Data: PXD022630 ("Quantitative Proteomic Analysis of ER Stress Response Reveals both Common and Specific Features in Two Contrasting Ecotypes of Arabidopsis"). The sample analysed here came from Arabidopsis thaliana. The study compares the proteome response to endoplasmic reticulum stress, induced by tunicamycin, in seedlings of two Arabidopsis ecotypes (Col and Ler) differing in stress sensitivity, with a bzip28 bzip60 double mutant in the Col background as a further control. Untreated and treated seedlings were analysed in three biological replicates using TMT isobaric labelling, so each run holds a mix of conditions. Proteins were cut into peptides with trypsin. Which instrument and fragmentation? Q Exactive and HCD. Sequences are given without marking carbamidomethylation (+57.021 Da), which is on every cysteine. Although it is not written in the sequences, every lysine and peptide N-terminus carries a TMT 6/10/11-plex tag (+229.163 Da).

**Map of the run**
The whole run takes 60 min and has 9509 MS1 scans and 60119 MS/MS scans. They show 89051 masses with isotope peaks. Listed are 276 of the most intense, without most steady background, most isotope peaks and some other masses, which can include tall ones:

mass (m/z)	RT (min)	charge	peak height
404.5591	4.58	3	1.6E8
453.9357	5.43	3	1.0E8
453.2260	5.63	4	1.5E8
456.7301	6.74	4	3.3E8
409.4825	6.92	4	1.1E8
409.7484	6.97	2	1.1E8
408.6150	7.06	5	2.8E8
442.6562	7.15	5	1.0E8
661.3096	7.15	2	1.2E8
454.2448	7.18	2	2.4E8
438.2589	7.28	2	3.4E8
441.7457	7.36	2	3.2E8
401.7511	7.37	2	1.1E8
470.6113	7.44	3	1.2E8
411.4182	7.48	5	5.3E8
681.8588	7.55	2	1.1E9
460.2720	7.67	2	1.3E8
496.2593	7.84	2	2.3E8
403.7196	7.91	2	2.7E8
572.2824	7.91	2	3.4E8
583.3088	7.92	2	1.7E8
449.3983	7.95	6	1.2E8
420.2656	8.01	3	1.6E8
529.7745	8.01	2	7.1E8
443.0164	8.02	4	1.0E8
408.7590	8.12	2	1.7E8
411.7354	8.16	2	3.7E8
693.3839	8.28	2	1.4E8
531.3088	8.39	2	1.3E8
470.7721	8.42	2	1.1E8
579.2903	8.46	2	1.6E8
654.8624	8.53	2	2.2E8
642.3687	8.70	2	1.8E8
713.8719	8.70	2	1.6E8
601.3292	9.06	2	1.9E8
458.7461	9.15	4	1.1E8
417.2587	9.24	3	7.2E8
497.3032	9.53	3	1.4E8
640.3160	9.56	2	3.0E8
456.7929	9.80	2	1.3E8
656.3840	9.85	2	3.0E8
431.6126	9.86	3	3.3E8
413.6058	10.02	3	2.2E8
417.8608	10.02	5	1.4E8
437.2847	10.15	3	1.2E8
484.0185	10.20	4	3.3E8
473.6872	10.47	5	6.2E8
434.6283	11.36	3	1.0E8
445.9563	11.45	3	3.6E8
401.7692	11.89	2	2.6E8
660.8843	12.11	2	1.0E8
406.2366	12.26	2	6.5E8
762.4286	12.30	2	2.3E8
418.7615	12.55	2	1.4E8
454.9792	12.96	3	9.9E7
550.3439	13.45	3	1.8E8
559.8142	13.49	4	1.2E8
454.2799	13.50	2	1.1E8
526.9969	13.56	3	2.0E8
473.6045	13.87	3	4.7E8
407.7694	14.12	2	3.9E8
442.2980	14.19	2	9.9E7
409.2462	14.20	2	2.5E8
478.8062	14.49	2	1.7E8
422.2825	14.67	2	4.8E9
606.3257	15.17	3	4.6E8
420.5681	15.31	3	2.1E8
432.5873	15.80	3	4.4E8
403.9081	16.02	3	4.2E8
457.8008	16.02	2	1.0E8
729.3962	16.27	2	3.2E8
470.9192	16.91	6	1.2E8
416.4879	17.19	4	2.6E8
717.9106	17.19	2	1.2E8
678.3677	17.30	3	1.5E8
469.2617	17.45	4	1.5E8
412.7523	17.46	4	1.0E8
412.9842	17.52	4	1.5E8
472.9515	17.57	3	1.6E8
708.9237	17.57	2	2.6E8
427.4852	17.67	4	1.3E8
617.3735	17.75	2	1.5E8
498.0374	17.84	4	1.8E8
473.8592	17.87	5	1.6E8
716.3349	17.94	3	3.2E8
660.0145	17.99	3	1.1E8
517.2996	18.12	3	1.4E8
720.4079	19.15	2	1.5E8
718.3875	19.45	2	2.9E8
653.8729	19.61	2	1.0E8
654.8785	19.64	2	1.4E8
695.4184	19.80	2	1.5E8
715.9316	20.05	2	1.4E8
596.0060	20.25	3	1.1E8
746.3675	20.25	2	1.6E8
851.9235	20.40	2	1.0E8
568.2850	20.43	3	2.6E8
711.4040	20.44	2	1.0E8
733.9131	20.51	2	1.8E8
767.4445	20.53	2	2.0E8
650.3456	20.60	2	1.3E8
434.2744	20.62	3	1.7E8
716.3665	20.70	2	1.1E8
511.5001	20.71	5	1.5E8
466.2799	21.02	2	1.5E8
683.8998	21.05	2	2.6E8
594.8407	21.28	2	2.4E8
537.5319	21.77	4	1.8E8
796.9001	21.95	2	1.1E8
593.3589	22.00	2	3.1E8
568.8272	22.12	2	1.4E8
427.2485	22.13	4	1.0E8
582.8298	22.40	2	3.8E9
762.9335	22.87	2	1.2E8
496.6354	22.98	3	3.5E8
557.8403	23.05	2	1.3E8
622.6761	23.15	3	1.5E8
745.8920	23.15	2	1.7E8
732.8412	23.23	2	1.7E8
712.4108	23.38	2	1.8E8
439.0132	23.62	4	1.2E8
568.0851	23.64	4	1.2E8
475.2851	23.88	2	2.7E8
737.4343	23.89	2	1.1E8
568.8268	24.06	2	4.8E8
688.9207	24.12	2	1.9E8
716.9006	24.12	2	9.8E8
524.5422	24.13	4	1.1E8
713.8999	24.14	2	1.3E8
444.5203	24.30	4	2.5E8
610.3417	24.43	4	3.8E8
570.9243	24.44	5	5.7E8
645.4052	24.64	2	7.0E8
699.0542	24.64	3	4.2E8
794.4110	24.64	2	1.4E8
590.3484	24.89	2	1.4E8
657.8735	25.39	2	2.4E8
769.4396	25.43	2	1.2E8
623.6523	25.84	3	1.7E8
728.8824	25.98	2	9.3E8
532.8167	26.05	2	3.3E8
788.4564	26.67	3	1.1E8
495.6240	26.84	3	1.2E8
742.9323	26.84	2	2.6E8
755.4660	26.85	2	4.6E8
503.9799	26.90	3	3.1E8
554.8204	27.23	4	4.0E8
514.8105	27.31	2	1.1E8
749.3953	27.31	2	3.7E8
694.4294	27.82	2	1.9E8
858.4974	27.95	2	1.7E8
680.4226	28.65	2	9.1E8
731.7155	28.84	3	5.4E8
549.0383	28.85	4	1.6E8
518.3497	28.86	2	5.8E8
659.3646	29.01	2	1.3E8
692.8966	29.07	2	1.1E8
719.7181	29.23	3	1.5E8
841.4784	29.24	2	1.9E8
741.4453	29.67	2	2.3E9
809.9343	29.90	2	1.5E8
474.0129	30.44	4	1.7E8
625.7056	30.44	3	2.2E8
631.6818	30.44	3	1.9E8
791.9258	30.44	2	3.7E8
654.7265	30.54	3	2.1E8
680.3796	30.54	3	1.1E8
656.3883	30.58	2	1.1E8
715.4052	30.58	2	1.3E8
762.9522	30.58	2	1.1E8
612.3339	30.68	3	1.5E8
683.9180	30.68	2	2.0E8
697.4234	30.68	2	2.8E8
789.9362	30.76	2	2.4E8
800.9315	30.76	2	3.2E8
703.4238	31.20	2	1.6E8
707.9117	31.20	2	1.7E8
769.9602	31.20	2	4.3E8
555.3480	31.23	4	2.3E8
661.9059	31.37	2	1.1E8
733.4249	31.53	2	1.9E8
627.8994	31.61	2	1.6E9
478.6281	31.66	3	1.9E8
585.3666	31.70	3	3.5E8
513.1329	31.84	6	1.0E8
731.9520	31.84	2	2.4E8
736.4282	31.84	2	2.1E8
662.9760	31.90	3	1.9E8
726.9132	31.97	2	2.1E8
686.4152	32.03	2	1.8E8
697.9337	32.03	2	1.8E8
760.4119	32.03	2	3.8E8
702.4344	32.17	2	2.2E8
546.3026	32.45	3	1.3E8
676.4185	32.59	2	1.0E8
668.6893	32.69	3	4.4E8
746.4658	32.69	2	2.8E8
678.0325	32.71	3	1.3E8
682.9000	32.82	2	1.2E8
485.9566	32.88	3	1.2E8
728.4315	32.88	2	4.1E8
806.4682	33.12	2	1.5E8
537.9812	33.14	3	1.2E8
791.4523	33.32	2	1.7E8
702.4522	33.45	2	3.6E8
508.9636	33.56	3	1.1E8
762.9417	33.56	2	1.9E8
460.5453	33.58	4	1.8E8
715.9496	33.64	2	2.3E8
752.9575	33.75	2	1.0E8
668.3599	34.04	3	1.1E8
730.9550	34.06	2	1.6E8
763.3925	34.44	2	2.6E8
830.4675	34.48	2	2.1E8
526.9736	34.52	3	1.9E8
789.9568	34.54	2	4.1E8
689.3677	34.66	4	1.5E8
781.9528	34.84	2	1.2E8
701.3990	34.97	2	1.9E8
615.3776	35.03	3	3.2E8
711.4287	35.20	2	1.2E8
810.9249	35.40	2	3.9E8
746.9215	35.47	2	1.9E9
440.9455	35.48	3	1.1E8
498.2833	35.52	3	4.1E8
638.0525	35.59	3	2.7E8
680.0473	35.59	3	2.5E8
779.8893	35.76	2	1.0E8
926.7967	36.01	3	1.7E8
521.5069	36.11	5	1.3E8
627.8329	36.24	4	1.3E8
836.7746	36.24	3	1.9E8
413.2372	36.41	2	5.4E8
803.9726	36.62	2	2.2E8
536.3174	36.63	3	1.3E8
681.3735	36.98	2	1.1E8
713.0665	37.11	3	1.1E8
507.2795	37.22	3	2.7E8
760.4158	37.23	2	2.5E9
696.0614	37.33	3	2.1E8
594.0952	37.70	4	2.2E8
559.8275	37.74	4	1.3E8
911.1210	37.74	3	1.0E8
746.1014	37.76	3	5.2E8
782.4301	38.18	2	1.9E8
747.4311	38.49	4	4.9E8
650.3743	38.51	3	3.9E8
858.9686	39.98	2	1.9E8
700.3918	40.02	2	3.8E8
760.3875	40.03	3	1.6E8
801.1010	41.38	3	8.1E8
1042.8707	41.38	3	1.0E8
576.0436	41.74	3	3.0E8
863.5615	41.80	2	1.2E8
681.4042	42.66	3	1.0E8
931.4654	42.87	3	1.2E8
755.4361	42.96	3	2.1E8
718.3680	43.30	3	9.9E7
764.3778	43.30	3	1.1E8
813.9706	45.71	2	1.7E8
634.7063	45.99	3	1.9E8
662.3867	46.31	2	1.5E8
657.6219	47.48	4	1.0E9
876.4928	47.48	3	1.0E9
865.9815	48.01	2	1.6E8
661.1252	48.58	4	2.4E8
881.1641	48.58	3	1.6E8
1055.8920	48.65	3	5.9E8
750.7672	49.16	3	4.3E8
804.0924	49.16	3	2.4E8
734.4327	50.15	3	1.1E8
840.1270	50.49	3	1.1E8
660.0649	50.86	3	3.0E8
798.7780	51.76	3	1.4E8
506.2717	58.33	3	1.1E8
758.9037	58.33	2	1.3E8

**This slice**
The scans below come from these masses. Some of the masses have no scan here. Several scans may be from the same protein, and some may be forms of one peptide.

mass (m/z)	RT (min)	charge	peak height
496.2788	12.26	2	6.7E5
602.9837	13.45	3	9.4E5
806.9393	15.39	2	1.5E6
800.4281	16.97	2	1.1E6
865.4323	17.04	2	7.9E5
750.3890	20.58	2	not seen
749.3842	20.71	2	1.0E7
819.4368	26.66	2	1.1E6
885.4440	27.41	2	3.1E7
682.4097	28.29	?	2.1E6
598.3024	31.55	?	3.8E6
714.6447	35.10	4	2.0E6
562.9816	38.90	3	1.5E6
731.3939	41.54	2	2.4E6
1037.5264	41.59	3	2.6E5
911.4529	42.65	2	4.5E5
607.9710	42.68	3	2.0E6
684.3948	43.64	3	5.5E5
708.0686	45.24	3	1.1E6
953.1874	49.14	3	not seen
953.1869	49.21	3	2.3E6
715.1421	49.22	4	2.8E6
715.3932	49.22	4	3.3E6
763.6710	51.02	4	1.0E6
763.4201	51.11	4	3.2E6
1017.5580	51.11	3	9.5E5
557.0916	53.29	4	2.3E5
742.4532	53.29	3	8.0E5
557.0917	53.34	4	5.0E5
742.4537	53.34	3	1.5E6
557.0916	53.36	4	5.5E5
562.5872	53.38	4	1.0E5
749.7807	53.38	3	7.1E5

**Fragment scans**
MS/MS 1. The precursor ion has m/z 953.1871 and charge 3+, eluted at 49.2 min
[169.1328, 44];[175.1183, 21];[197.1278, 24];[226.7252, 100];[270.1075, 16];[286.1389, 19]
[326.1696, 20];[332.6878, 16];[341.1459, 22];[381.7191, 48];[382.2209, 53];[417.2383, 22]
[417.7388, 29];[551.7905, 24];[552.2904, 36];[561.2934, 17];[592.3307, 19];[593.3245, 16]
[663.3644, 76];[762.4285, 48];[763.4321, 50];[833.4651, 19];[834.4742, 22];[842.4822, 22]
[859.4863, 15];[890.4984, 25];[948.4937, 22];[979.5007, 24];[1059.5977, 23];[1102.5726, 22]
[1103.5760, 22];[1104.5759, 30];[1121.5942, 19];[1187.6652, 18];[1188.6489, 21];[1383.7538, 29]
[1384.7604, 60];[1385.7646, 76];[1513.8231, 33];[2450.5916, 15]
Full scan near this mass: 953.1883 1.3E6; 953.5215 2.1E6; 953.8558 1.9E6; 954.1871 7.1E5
Explained peaks:
y1 +R: 175.1183
y12: 1383.7538
b4: 592.3307
b5 +A: 663.3644
b6 +V: 762.4285
b7 +A: 833.4651
b8 +D: 948.4937
b10-H2O: 1102.5726
b13-H2O: 1385.7646
int(VAD): 286.1389
int(PVE): 326.1696
b10-H2O isotope: 1103.5760
First choice: GASFAVADATLLGAPVESLTLNQQVR (prob. 90%)
Protein: Uncharacterized protein (C24_LOCUS4411, A0A5S9WPS1)

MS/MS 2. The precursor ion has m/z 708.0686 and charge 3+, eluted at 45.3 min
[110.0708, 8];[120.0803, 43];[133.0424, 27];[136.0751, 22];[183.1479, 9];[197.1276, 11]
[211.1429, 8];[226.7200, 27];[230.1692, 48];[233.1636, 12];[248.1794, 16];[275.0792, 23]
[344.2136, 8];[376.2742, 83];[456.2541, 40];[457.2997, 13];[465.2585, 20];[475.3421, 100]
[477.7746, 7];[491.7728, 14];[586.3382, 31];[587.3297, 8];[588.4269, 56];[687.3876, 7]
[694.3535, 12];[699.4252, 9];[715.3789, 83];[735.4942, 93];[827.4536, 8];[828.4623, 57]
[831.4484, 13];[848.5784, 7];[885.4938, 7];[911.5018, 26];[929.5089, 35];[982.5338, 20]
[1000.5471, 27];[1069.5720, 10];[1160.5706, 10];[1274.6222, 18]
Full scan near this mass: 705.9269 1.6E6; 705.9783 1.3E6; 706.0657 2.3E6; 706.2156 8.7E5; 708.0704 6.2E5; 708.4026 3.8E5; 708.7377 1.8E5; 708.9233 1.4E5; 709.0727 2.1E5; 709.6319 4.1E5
Explained peaks:
y1 +K: 376.2742
y2 +V: 475.3421
y3 +I: 588.4269
y4 +F: 735.4942
y5 +I: 848.5784
b1 +N: 344.2136
b2 +I: 457.2997
b3 +E: 586.3382
b4 +E: 715.3789
b5 +L: 828.4623
b6 +T: 929.5089
b7 +A: 1000.5471
b8 +C: 1160.5706
b9 +N: 1274.6222
b6-H2O: 911.5018
b7-H2O: 982.5338
a4: 687.3876
int(CN): 275.0792
immonium F: 120.0803
immonium C(cam): 133.0424
cleaved tag: 230.1692
First choice: NIEELTACNIFIVK (prob. 99%)
Protein: Branched-chain-amino-acid aminotransferase 6 (BCAT6, Q9LPM9)

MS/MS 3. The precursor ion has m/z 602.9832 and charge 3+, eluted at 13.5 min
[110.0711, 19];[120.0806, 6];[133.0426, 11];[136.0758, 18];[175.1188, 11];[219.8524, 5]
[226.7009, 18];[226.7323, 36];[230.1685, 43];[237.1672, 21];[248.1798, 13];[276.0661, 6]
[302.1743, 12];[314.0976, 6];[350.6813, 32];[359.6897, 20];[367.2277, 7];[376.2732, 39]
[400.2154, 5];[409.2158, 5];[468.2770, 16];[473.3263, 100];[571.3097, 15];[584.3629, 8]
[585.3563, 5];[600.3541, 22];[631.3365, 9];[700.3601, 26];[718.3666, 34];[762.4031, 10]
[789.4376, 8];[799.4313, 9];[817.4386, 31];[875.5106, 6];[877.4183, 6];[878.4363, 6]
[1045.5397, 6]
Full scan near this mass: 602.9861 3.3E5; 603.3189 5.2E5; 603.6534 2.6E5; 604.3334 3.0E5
Explained peaks:
y1 +K: 376.2732
y2 +P: 473.3263
y2++: 237.1672
y4 +CE: 762.4031
y5 +D: 877.4183
b1 +H: 367.2277
b2 +T: 468.2770
b3 +Y: 631.3365
b4 +S: 718.3666
b4++: 359.6897
b5 +V: 817.4386
b5++: 409.2158
b7 +ID: 1045.5397
y3-H2O: 584.3629
b4-H2O: 700.3601
b4-H2O++: 350.6813
b5-H2O: 799.4313
b5-H2O++: 400.2154
a5: 789.4376
int(DC): 276.0661
immonium H: 110.0711
immonium C(cam): 133.0426
immonium Y: 136.0758
cleaved tag: 230.1685
y3-H2O isotope: 585.3563
y5 isotope: 878.4363
First choice: HTYSVIDCEPK (prob. 99%)
Protein: Gb|AAD26879.1 (Q9FG63)

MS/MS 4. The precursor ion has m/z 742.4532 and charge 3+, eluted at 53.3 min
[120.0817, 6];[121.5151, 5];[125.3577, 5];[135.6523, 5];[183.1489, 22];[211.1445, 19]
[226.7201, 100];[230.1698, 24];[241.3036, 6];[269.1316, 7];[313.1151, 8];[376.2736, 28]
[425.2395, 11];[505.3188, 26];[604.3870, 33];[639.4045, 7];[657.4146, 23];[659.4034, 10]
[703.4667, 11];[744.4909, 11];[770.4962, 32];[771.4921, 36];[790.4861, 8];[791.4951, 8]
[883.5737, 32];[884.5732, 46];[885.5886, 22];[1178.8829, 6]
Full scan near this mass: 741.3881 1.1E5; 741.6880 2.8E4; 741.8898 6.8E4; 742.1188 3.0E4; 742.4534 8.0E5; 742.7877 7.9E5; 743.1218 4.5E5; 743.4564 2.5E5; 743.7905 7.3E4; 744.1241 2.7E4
Explained peaks:
y1 +K: 376.2736
y2 +E: 505.3188
y3 +V: 604.3870
y5 +SV: 790.4861
b4: 657.4146
b5 +L: 770.4962
b6 +I: 883.5737
b4-H2O: 639.4045
int(PIVD): 425.2395
cleaved tag: 230.1698
First choice: VLQSLIPIVDQSVVEK (prob. 99%)
Protein: Serine/threonine-protein phosphatase 2A 65 kDa regulatory subunit A beta isoform (PP2AA2, Q38950)

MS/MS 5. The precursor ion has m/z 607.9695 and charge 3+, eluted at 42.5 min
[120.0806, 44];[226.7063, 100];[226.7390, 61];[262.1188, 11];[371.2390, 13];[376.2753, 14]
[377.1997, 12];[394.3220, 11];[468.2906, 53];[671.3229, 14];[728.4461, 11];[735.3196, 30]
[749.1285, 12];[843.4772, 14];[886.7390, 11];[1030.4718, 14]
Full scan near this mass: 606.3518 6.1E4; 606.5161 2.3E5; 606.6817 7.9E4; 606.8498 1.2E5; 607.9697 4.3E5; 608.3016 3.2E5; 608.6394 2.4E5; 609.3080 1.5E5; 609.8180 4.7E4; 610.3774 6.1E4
Explained peaks:
y3 +PVR: 371.2390
y4 +P: 468.2906
y6 +FL: 728.4461
y7 +D: 843.4772
b1 +M[+15.9949]: 377.1997
b4 +EDN: 735.3196
b4-CH4SO: 671.3229
b7-CH4SO: 1030.4718
immonium F: 120.0806
First choice: M[+15.9949]EDNLMDFLPPVR (prob. 99%)
Protein: Gb|AAD26879.1 (Q9FG63)

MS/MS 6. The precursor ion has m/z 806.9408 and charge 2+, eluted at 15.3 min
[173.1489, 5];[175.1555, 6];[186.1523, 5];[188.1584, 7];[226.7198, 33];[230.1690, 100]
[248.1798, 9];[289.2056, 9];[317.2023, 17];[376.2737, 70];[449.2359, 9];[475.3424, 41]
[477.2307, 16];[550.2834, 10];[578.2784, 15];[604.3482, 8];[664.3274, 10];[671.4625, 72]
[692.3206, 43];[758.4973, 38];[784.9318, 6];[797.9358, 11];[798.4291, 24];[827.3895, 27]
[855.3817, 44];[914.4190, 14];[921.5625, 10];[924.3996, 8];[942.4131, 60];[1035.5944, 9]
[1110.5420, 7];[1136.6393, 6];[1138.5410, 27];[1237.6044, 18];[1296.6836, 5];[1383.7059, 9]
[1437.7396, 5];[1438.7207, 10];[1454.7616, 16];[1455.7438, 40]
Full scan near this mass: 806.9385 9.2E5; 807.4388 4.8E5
Explained peaks:
y1 +K: 376.2737
y2 +V: 475.3424
y4 +PV: 671.4625
y5 +S: 758.4973
y6 +Y: 921.5625
y7 +N: 1035.5944
y8 +T: 1136.6393
y9 +C: 1296.6836
b1 +S: 317.2023
b2 +C: 477.2307
b3 +T: 578.2784
b4 +N: 692.3206
b5 +Y: 855.3817
b6 +S: 942.4131
b8 +PV: 1138.5410
b9 +V: 1237.6044
b6-H2O: 924.3996
a1: 289.2056
a2: 449.2359
a3: 550.2834
a4: 664.3274
a5: 827.3895
a6: 914.4190
a8: 1110.5420
p-H2O++: 797.9358
p-NH3++: 798.4291
cleaved tag: 230.1690
First choice: SCTNYSPVVK (prob. 99%)
Protein: Branched-chain-amino-acid aminotransferase 6 (BCAT6, Q9LPM9) (or a close relative)

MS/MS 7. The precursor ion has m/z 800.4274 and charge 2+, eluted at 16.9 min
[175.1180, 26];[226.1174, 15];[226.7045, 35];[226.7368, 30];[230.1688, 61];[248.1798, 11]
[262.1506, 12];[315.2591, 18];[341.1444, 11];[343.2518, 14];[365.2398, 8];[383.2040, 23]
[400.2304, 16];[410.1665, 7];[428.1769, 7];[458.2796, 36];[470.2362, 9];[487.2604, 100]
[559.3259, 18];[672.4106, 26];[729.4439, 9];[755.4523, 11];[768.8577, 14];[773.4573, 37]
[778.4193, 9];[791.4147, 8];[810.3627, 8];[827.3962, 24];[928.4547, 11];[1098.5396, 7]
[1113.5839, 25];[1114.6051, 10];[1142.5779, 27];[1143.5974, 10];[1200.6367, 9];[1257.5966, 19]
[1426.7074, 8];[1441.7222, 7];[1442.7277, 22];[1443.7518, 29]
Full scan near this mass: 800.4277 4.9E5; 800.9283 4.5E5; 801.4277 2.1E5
Explained peaks:
y1 +R: 175.1180
y3 +PQ: 400.2304
y4 +S: 487.2604
y7 +PQD: 827.3962
y8 +T: 928.4547
y10 +TL: 1142.5779
y11 +D: 1257.5966
b1 +I: 343.2518
b2 +D: 458.2796
b3 +T: 559.3259
b4 +L: 672.4106
b5 +T: 773.4573
b8 +PQD: 1113.5839
b9 +S: 1200.6367
y3-NH3: 383.2040
y4-NH3: 470.2362
y7-NH3: 810.3627
b5-H2O: 755.4523
a1: 315.2591
p-H2O++: 791.4147
int(PQ): 226.1174
int(PQD): 341.1444
int(PQDS): 428.1769
cleaved tag: 230.1688
b8 isotope: 1114.6051
y10 isotope: 1143.5974
First choice: IDTLTPQDSPQR (prob. 99%)
Protein: tRNA-dihydrouridine(16/17) synthase [NAD(P)(+)] (At5g67220, A0A178U7R5)

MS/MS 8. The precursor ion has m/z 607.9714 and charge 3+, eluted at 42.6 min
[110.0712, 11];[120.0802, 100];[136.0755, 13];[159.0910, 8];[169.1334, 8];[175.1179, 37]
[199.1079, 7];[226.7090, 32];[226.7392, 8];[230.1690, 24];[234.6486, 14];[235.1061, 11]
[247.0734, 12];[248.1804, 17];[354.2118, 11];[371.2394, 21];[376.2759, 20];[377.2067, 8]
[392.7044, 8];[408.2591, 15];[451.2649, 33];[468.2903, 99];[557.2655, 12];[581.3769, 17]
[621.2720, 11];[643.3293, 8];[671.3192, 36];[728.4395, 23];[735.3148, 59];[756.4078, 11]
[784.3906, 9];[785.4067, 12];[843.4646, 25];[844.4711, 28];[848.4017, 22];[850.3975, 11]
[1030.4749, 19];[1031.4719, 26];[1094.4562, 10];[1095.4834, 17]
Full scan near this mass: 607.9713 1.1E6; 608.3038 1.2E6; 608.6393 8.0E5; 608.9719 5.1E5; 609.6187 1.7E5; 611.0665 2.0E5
The same precursor as scan 5 and at about the same time. The peaks in common include scan 5's b1, b4, y3, y4, y6 and y7.
Explained peaks:
y1 +R: 175.1179
y3 +PV: 371.2394
y4 +P: 468.2903
y4++: 234.6486
y5 +L: 581.3769
y6 +F: 728.4395
y7 +D: 843.4646
b1 +M[+15.9949]: 377.2067
b3 +ED: 621.2720
b4 +N: 735.3148
b5 +L: 848.4017
b7 +MD: 1094.4562
y3-NH3: 354.2118
y4-NH3: 451.2649
b3-CH4SO: 557.2655
b4-CH4SO: 671.3192
b5-CH4SO: 784.3906
b7-CH4SO: 1030.4749
int(MD): 247.0734
immonium F: 120.0802
cleaved tag: 230.1690
First choice: M[+15.9949]EDNLMDFLPPVR (prob. 99%)
Protein: Gb|AAD26879.1 (Q9FG63)

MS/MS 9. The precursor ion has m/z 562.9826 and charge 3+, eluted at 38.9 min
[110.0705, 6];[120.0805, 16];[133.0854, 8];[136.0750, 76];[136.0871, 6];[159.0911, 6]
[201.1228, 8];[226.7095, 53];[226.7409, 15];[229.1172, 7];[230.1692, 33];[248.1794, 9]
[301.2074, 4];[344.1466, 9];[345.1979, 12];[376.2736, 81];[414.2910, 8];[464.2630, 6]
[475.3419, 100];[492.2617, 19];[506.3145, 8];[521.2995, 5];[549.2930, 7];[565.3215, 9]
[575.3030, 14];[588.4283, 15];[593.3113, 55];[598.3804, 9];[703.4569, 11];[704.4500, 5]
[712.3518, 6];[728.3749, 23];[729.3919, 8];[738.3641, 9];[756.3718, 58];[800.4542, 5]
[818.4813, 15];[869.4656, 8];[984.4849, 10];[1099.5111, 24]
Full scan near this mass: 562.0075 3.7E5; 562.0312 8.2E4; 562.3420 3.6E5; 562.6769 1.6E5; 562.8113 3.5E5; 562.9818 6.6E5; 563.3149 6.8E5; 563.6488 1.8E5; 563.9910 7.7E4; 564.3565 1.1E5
Explained peaks:
y1 +K: 376.2736
y2 +V: 475.3419
y3 +I: 588.4283
y4 +D: 703.4569
y5 +D: 818.4813
b1 +D: 345.1979
b2 +F: 492.2617
b3 +T: 593.3113
b4 +Y: 756.3718
b5 +I: 869.4656
b6 +D: 984.4849
b7 +D: 1099.5111
y5-H2O: 800.4542
b3-H2O: 575.3030
b4-H2O: 738.3641
a2: 464.2630
a3: 565.3215
a4: 728.3749
int(ID-CO): 201.1228
int(ID): 229.1172
int(IDD): 344.1466
immonium F: 120.0805
immonium Y: 136.0750
cleaved tag: 230.1692
y4 isotope: 704.4500
First choice: DFTYIDDIVK (prob. 99%)
Protein: UDP-glucuronate 4-epimerase 1 (GAE1, Q9M0B6) (or a close relative)

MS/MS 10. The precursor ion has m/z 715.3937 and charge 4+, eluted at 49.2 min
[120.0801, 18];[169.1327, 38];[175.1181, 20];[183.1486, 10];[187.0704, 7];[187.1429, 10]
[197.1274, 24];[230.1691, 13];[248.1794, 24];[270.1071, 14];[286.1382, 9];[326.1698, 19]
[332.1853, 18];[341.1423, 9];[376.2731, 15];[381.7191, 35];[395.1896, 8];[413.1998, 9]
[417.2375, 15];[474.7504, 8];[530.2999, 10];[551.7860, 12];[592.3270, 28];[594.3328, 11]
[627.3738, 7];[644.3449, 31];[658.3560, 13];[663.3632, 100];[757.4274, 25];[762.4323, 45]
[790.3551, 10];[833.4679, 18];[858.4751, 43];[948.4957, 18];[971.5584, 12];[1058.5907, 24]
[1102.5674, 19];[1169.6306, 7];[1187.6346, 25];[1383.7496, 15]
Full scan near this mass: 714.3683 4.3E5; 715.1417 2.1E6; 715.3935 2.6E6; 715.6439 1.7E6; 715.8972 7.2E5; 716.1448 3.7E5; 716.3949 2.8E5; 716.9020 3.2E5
Explained peaks:
y1 +R: 175.1181
y4 +QQV: 530.2999
y5 +N: 644.3449
y6 +L: 757.4274
y7 +T: 858.4751
y8 +L: 971.5584
y9 +S: 1058.5907
y10 +E: 1187.6346
y12 +PV: 1383.7496
b4: 592.3270
b5 +A: 663.3632
b6 +V: 762.4323
b7 +A: 833.4679
b8 +D: 948.4957
y10-H2O: 1169.6306
b10-H2O: 1102.5674
int(PV-CO): 169.1327
int(AD): 187.0704
int(PV): 197.1274
int(VAD): 286.1382
int(PVE): 326.1698
int(PVES): 413.1998
immonium F: 120.0801
cleaved tag: 230.1691
First choice: GASFAVADATLLGAPVESLTLNQQVR with an M+1 precursor (prob. 99%)
Protein: Uncharacterized protein (C24_LOCUS4411, A0A5S9WPS1)

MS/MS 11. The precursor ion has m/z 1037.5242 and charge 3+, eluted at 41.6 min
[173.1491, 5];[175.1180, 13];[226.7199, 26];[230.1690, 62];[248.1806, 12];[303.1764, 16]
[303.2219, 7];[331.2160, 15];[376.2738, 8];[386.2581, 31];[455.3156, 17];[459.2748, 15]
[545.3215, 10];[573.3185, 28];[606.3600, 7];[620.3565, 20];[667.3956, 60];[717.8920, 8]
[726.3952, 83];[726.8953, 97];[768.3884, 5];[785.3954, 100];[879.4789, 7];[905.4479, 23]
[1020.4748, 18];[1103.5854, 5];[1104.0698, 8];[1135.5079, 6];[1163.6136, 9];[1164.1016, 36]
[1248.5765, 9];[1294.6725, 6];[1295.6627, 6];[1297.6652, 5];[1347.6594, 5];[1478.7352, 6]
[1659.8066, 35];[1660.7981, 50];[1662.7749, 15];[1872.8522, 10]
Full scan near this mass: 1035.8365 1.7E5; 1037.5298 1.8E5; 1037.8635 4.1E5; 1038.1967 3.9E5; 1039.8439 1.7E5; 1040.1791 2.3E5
Explained peaks:
y1 +R: 175.1180
y2 +Q: 303.1764
y7: 905.4479
y8 +D: 1020.4748
y9 +D: 1135.5079
y10 +L: 1248.5765
y11 +V: 1347.6594
y14 +PSQ: 1659.8066
b1 +T: 331.2160
b2 +Q: 459.2748
b3 +N: 573.3185
b5 +PD: 785.3954
b7++ +PK: 620.3565
b9++ +PD: 726.3952
b9-NH3++: 717.8920
a1: 303.2219
a3: 545.3215
int(PK): 455.3156
int(PDPK): 667.3956
int(PDPKPD): 879.4789
cleaved tag: 230.1690
b9++ isotope: 726.8953
y14 isotope: 1660.7981
First choice: TQNPDPKPDPSQVLDDILCSEQR (prob. 99%)
Protein: tRNA-dihydrouridine(16/17) synthase [NAD(P)(+)] (At5g67220, A0A178U7R5)

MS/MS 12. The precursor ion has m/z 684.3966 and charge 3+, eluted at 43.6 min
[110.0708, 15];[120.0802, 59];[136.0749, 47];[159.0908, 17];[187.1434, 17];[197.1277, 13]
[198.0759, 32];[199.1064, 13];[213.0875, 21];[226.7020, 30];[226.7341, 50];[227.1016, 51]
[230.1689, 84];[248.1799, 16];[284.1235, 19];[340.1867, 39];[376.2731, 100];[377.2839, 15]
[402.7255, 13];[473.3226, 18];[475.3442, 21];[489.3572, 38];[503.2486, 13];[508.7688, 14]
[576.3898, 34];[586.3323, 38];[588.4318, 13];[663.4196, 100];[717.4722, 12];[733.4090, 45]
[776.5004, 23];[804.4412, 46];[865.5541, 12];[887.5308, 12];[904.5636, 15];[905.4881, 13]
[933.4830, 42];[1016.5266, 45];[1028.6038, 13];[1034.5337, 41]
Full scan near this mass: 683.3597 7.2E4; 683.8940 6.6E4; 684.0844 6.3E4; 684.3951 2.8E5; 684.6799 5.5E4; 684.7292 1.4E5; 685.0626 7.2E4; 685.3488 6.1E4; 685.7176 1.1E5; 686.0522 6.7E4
Explained peaks:
y1 +K: 376.2731
y2 +L: 489.3572
y3 +S: 576.3898
y4 +S: 663.4196
y5 +I: 776.5004
y6 +Q: 904.5636
b3 +LNE: 586.3323
b4 +F: 733.4090
b5 +A: 804.4412
b6 +E: 933.4830
b7 +T: 1034.5337
y6-NH3: 887.5308
b7-H2O: 1016.5266
a6: 905.4881
immonium F: 120.0802
cleaved tag: 230.1689
First choice: LNEFAETIQISSLK (prob. 99%)
Protein: K(+) efflux antiporter 1, chloroplastic (KEA1, Q9ZTZ7)

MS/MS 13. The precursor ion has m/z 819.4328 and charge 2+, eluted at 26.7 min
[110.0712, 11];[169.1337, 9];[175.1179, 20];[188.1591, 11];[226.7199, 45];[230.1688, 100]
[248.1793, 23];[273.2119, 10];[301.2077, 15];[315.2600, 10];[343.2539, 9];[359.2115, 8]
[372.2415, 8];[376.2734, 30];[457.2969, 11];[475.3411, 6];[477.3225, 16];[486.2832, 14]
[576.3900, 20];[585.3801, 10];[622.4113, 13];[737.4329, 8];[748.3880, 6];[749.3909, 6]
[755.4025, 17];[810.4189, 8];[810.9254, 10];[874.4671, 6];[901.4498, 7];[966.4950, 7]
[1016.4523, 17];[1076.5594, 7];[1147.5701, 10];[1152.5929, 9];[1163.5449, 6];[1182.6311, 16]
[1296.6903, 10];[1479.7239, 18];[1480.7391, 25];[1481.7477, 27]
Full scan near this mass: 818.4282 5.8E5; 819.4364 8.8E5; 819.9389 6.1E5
Explained peaks:
y1 +K: 376.2734
y2 +V: 475.3411
y3 +F: 622.4113
y4 +D: 737.4329
y6 +ND: 966.4950
y7 +W: 1152.5929
b1 +A: 301.2077
b2 +A: 372.2415
b3 +N: 486.2832
b6 +WND: 901.4498
b7 +D: 1016.4523
b8 +F: 1163.5449
a1: 273.2119
p-H2O++: 810.4189
p-NH3++: 810.9254
cleaved tag: 230.1688
First choice: AANWNDDFVK (prob. 99%)
Protein: Uncharacterized protein (C24_LOCUS4411, A0A5S9WPS1)

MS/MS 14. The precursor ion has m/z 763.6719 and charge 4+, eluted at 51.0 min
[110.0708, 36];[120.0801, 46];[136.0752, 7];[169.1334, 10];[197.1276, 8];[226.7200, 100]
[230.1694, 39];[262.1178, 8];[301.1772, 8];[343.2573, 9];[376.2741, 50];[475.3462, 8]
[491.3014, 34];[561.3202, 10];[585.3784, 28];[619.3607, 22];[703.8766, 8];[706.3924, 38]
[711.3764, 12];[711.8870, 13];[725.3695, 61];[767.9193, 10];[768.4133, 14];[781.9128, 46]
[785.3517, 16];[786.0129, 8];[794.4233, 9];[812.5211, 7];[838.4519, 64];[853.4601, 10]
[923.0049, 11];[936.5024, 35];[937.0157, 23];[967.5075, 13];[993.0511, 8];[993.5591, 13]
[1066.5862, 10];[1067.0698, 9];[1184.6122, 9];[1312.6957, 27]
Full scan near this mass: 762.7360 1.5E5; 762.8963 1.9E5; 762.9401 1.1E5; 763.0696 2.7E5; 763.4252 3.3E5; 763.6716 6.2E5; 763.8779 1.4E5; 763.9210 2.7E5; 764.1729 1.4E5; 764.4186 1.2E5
Explained peaks:
y1 +K: 376.2741
y2 +D: 491.3014
y3 +Q: 619.3607
y4 +S: 706.3924
y5 +F: 853.4601
y6 +N: 967.5075
y7 +V: 1066.5862
b1 +L: 343.2573
b3 +LE: 585.3784
b8: 1184.6122
b10++ +QH: 725.3695
b11++ +I: 781.9128
b12++ +L: 838.4519
b14++ +PV: 936.5024
b15++ +I: 993.0511
y3-H2O++: 301.1772
int(PV-CO): 169.1334
int(PV): 197.1276
int(NF): 262.1178
immonium H: 110.0708
immonium F: 120.0801
cleaved tag: 230.1694
b14++ isotope: 937.0157
b15++ isotope: 993.5591
First choice: LLEPQDCVQHILPVIVNFSQDK with an M+1 precursor (prob. 99%)
Protein: Serine/threonine-protein phosphatase 2A 65 kDa regulatory subunit A beta isoform (PP2AA2, Q38950)

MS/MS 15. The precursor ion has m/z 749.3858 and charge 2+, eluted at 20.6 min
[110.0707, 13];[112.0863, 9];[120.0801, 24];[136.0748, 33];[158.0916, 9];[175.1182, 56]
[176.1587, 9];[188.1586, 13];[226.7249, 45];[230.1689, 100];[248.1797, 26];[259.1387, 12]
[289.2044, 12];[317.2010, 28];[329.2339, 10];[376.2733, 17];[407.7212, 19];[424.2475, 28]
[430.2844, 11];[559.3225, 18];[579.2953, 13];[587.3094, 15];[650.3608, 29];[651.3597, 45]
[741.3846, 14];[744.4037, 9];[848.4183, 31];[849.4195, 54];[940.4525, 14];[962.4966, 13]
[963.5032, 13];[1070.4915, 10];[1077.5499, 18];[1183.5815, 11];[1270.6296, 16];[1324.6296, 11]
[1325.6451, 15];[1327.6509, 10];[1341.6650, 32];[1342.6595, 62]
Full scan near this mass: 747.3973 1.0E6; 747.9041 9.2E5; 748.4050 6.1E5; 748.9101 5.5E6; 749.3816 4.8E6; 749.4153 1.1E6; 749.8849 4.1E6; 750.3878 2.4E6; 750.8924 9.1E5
Explained peaks:
y1 +R: 175.1182
y5: 650.3608
b1 +S: 317.2010
b2 +I: 430.2844
b3 +E: 559.3225
b6 +SSD: 848.4183
y1-NH3: 158.0916
y2-NH3: 259.1387
a1: 289.2044
immonium R-NH3: 112.0863
immonium F: 120.0801
cleaved tag: 230.1689
First choice: SIESSDLNFTR (prob. 99%)
Protein: Gb|AAD26879.1 (Q9FG63)

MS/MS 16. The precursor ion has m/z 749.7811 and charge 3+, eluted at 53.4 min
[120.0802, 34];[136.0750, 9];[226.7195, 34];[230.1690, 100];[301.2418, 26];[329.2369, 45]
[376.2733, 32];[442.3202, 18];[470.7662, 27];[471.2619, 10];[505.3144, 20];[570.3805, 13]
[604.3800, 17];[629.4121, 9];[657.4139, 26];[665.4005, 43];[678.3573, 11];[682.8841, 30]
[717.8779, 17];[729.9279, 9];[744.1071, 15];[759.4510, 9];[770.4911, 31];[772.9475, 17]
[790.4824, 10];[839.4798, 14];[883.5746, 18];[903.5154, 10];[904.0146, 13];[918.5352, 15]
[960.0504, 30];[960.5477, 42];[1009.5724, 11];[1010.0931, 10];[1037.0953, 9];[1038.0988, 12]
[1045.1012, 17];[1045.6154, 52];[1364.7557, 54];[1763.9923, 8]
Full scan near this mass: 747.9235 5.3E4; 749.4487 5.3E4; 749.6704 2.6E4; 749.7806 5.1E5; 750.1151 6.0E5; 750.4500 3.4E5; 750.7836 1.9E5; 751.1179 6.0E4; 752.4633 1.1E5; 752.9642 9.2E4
Against scan 4, this peptide measures about 21.98 Da heavier. The peaks in common include that scan's b4, b5, b6, y1, y2, y3 and y5.
Explained peaks:
y1 +K: 376.2733
y2 +E: 505.3144
y3 +V: 604.3800
y5 +SV: 790.4824
y6 +Q: 918.5352
y10: 1364.7557
y10++: 682.8841
y13++ +SLI: 839.4798
y14++ +Q: 903.5154
y15++ +L: 960.0504
b1 +V: 329.2369
b2 +L: 442.3202
b3 +Q: 570.3805
b4 +S: 657.4139
b5 +L: 770.4911
b6 +I: 883.5746
a1: 301.2418
a4: 629.4121
p-NH3+++: 744.1071
cleaved tag: 230.1690
y14++ isotope: 904.0146
y15++ isotope: 960.5477
First choice: VLQSLIPIVDQSVVEK + a sodium ion in place of a proton (+21.982 Da) (site open) (prob. 90%)
Protein: Serine/threonine-protein phosphatase 2A 65 kDa regulatory subunit A beta isoform (PP2AA2, Q38950)

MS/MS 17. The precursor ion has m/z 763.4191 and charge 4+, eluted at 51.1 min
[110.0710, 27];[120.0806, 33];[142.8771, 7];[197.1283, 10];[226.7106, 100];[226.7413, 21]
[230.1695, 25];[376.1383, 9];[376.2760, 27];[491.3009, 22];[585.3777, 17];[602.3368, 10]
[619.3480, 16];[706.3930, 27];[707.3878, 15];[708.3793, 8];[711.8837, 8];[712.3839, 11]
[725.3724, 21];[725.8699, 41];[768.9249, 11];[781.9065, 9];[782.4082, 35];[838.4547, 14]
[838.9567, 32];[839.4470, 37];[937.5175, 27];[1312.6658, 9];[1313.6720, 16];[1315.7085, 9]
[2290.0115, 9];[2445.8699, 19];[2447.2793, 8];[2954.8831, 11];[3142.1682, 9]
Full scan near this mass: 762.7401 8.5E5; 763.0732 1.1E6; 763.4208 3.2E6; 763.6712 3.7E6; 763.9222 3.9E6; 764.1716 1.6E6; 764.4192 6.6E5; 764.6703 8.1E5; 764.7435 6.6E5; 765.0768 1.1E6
Explained peaks:
y1 +K: 376.2760
y2 +D: 491.3009
y3 +Q: 619.3480
y4 +S: 706.3930
b3 +LLE: 585.3777
b9: 1312.6658
b10++ +H: 725.3724
b11++ +I: 781.9065
b12++ +L: 838.4547
y3-NH3: 602.3368
immonium H: 110.0710
immonium F: 120.0806
cleaved tag: 230.1695
y4 isotope: 707.3878
y4 2nd isotope: 708.3793
First choice: LLEPQDCVQHILPVIVNFSQDK (prob. 90%)
Protein: Serine/threonine-protein phosphatase 2A 65 kDa regulatory subunit A beta isoform (PP2AA2, Q38950)

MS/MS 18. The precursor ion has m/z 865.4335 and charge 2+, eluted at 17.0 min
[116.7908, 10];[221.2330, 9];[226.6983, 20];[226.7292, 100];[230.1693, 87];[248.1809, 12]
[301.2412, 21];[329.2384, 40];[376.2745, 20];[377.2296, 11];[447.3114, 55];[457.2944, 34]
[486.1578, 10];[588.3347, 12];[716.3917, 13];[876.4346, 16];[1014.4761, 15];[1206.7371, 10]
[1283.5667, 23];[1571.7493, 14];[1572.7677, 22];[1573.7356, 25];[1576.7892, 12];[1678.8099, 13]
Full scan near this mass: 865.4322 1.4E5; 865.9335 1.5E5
Explained peaks:
y1 +K: 376.2745
y2 +A: 447.3114
y6: 1014.4761
b1 +V: 329.2384
b2 +Q: 457.2944
b3 +M: 588.3347
b4 +Q: 716.3917
b5 +C: 876.4346
b8 +YED: 1283.5667
a1: 301.2412
cleaved tag: 230.1693
First choice: VQMQCYEDAK (prob. 99%)
Protein: Gb|AAD26879.1 (Q9FG63)

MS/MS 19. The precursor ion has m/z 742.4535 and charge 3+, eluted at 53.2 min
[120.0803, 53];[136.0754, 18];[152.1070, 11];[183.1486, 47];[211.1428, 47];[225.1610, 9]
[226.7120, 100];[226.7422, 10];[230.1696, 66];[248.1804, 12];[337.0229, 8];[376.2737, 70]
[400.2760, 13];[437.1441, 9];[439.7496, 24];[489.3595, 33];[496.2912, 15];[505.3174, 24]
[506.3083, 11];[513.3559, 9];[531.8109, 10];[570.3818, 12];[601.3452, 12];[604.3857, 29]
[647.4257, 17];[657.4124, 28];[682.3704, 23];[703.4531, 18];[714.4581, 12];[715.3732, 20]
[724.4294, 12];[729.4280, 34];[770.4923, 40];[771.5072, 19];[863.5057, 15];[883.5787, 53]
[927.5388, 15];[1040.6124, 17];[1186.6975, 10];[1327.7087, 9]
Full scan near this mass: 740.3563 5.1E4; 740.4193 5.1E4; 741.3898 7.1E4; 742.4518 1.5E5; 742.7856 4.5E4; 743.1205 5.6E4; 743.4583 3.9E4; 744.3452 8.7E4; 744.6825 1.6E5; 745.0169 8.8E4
The same precursor as scan 4 and at about the same time. The peaks in common include that scan's b4, b5, b6, y1, y2 and y3.
Explained peaks:
y1 +K: 376.2737
y2 +E: 505.3174
y3 +V: 604.3857
y4 +V: 703.4531
b3 +VLQ: 570.3818
b4 +S: 657.4124
b5 +L: 770.4923
b6 +I: 883.5787
cleaved tag: 230.1696
b5 isotope: 771.5072
First choice: VLQSLIPIVDQSVVEK (prob. 99%)
Protein: Serine/threonine-protein phosphatase 2A 65 kDa regulatory subunit A beta isoform (PP2AA2, Q38950)
Likely co-fragmented peptide: GLLTDPTLPLLTDSALK [z=3] - b2 400.2760, y2 489.3595, b3 513.3559, y4 647.4257, b5 729.4280, y6 863.5057, b7 927.5388, b8 1040.6124

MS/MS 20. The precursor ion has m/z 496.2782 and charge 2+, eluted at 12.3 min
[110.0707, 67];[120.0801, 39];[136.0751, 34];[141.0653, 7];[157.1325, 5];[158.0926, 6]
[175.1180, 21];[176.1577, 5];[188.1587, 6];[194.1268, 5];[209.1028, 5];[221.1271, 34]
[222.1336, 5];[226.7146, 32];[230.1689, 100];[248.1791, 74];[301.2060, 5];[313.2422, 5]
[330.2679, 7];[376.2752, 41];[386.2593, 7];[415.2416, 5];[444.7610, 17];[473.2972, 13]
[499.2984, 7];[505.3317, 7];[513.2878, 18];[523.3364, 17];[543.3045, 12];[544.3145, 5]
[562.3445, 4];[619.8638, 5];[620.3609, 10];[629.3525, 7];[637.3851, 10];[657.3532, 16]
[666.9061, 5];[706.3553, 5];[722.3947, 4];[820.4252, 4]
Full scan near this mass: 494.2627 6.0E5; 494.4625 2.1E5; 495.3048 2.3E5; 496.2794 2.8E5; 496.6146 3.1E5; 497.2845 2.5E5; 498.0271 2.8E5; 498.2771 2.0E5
Explained peaks: none
First choice: none found

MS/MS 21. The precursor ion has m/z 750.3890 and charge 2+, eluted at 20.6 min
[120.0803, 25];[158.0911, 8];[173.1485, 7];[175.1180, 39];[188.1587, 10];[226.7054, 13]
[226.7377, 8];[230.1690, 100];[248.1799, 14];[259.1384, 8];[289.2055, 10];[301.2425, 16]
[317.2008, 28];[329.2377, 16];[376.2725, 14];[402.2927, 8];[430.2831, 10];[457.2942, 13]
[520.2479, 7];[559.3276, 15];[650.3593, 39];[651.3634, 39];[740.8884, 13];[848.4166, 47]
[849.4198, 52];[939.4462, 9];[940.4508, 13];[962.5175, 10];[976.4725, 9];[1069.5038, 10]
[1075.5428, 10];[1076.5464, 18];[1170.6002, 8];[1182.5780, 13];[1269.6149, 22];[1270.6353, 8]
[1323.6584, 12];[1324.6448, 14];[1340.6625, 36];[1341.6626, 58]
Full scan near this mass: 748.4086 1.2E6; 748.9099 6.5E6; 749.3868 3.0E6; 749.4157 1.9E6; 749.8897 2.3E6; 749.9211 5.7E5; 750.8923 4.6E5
Explained peaks:
y1 +R: 175.1180
y5: 650.3593
y8 +SSD: 939.4462
b1 +S: 317.2008
b2 +I: 430.2831
b3 +E: 559.3276
b6 +SSD: 848.4166
b8 +LN: 1075.5428
b10 +FT: 1323.6584
y1-NH3: 158.0911
y2-NH3: 259.1384
y4-NH3: 520.2479
a1: 289.2055
a2: 402.2927
immonium F: 120.0803
cleaved tag: 230.1690
y5 isotope: 651.3634
b6 isotope: 849.4198
y8 isotope: 940.4508
b8 isotope: 1076.5464
b10 isotope: 1324.6448
First choice: SIESSDLNFTR with an M+2 precursor (prob. 99%)
Protein: Gb|AAD26879.1 (Q9FG63)

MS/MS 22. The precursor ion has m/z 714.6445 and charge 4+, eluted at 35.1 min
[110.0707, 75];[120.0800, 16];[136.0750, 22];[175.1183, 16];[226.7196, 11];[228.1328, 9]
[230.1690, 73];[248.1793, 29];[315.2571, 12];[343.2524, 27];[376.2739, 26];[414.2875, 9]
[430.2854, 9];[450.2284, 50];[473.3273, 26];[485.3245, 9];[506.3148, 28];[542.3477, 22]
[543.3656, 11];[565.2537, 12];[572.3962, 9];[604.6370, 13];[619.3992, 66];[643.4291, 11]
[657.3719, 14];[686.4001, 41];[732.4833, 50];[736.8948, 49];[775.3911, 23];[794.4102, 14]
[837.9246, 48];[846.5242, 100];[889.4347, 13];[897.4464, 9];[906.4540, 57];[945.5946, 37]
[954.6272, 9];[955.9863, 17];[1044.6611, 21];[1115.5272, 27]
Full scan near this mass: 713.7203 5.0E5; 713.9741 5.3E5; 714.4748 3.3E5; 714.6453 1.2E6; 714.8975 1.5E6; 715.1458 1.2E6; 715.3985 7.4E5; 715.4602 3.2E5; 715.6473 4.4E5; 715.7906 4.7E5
Explained peaks:
y1 +R: 175.1183
y4 +SST: 450.2284
y5 +D: 565.2537
y7 +PL: 775.3911
y8 +N: 889.4347
y10 +PE: 1115.5272
y11++ +K: 736.8948
y12++ +D: 794.4102
y13++ +S: 837.9246
y14++ +H: 906.4540
y14+++: 604.6370
y15++ +V: 955.9863
b1 +L: 343.2524
b2 +Y: 506.3148
b3 +L: 619.3992
b4 +L: 732.4833
b5 +N: 846.5242
b6 +V: 945.5946
b7 +V: 1044.6611
y14-H2O++: 897.4464
a1: 315.2571
int(LN): 228.1328
int(SDKP): 657.3719
immonium H: 110.0707
immonium Y: 136.0750
cleaved tag: 230.1690
First choice: LYLLNVVHSDKPENPLDSSTR (prob. 99%)
Protein: PsbP domain-containing protein 2, chloroplastic (PPD2, Q8VY52)

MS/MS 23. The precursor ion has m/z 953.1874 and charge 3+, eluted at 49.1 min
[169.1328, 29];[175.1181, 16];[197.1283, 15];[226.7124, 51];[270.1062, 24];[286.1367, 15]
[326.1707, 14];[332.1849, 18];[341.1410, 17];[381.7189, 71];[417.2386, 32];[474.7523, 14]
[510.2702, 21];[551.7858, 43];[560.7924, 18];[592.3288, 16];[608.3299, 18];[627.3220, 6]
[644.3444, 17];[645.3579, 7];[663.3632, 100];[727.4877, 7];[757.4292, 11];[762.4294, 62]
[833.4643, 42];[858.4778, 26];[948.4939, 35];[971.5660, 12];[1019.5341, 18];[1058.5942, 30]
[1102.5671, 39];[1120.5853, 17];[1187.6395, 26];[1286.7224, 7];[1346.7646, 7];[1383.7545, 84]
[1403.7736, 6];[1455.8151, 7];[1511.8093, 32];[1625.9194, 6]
Same precursor as scan 1 and at about the same time. Shared peaks include that scan's b4, b5, b6, b7, b8, y1 and y12.
Explained peaks:
y1 +R: 175.1181
y5: 644.3444
y6 +L: 757.4292
y7 +T: 858.4778
y8 +L: 971.5660
y9 +S: 1058.5942
y10 +E: 1187.6395
y11 +V: 1286.7224
y12 +P: 1383.7545
y14 +GA: 1511.8093
b4: 592.3288
b5 +A: 663.3632
b6 +V: 762.4294
b7 +A: 833.4643
b8 +D: 948.4939
b9 +A: 1019.5341
b10 +T: 1120.5853
b12 +LL: 1346.7646
b13 +G: 1403.7736
y5-NH3: 627.3220
b5-H2O: 645.3579
b10-H2O: 1102.5671
int(PV-CO): 169.1328
int(PV): 197.1283
int(VAD): 286.1367
int(PVE): 326.1707
First choice: GASFAVADATLLGAPVESLTLNQQVR (prob. 99%)
Protein: Uncharacterized protein (C24_LOCUS4411, A0A5S9WPS1)

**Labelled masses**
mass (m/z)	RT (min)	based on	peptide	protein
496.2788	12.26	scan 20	unlabelled	-
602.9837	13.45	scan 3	HTYSVIDCEPK	Gb|AAD26879.1 (Q9FG63)
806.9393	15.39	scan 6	SCTNYSPVVK	BCAT6 (or a close relative)
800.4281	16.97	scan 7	IDTLTPQDSPQR	tRNA-dihydrouridine(16/17) synthase [NAD(P)(+)] (A0A178U7R5)
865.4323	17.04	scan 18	VQMQCYEDAK	Gb|AAD26879.1 (Q9FG63)
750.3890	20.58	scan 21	SIESSDLNFTR with an M+2 precursor	Gb|AAD26879.1 (Q9FG63)
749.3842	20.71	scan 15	SIESSDLNFTR	Gb|AAD26879.1 (Q9FG63)
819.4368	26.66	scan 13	AANWNDDFVK	Uncharacterized protein (A0A5S9WPS1)
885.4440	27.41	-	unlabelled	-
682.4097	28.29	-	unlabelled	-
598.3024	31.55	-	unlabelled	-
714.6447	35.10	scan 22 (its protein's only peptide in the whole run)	LYLLNVVHSDKPENPLDSSTR	PPD2 (rests on one peptide)
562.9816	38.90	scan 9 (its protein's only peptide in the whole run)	DFTYIDDIVK	GAE1 (or a close relative) (rests on one peptide)
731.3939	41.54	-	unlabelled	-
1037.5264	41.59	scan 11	TQNPDPKPDPSQVLDDILCSEQR	tRNA-dihydrouridine(16/17) synthase [NAD(P)(+)] (A0A178U7R5)
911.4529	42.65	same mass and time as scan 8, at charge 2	M[+15.9949]EDNLMDFLPPVR	Gb|AAD26879.1 (Q9FG63)
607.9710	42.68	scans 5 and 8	M[+15.9949]EDNLMDFLPPVR	Gb|AAD26879.1 (Q9FG63)
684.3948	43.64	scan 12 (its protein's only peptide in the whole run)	LNEFAETIQISSLK	KEA1 (rests on one peptide)
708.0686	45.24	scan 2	NIEELTACNIFIVK	BCAT6
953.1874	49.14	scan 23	GASFAVADATLLGAPVESLTLNQQVR	Uncharacterized protein (A0A5S9WPS1)
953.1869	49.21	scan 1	GASFAVADATLLGAPVESLTLNQQVR	Uncharacterized protein (A0A5S9WPS1)
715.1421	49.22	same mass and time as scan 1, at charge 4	GASFAVADATLLGAPVESLTLNQQVR	Uncharacterized protein (A0A5S9WPS1)
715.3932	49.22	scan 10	GASFAVADATLLGAPVESLTLNQQVR with an M+1 precursor	Uncharacterized protein (A0A5S9WPS1)
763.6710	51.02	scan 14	LLEPQDCVQHILPVIVNFSQDK with an M+1 precursor	PP2AA2
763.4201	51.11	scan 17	LLEPQDCVQHILPVIVNFSQDK	PP2AA2
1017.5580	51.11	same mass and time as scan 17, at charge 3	LLEPQDCVQHILPVIVNFSQDK	PP2AA2
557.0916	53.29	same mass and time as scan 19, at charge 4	VLQSLIPIVDQSVVEK	PP2AA2
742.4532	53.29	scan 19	VLQSLIPIVDQSVVEK	PP2AA2
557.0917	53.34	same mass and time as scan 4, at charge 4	VLQSLIPIVDQSVVEK	PP2AA2
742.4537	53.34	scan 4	VLQSLIPIVDQSVVEK	PP2AA2
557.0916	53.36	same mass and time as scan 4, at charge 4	VLQSLIPIVDQSVVEK	PP2AA2
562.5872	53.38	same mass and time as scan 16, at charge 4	VLQSLIPIVDQSVVEK plus a sodium ion in place of a proton (+21.982 Da), site not determined	PP2AA2
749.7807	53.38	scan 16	VLQSLIPIVDQSVVEK + a sodium ion in place of a proton (+21.982 Da) (site open)	PP2AA2

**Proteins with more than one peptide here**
- Scans 1, 10, 13 and 23: 2 peptides of Uncharacterized protein (C24_LOCUS4411, A0A5S9WPS1). These scans cover residues 109-134 and 141-150 of its 386 residues.
- Scans 2 and 6: 2 peptides of Branched-chain-amino-acid aminotransferase 6 (BCAT6, Q9LPM9). These scans cover residues 200-209 and 232-245 of its 356 residues. 1 of the peptides could also come from a close relative.
- Scans 3, 5, 8, 15, 18 and 21: 4 peptides of Gb|AAD26879.1 (Q9FG63). These scans cover residues 69-79, 107-117, 228-240 and 363-372 of its 429 residues.
- Scans 4, 14, 16, 17 and 19: 2 peptides of Serine/threonine-protein phosphatase 2A 65 kDa regulatory subunit A beta isoform (PP2AA2, Q38950). These scans cover residues 232-253 and 537-552 of its 587 residues.
- Scans 7 and 11: 2 peptides of tRNA-dihydrouridine(16/17) synthase [NAD(P)(+)] (At5g67220, A0A178U7R5). These scans cover residues 25-47 and 411-422 of its 423 residues.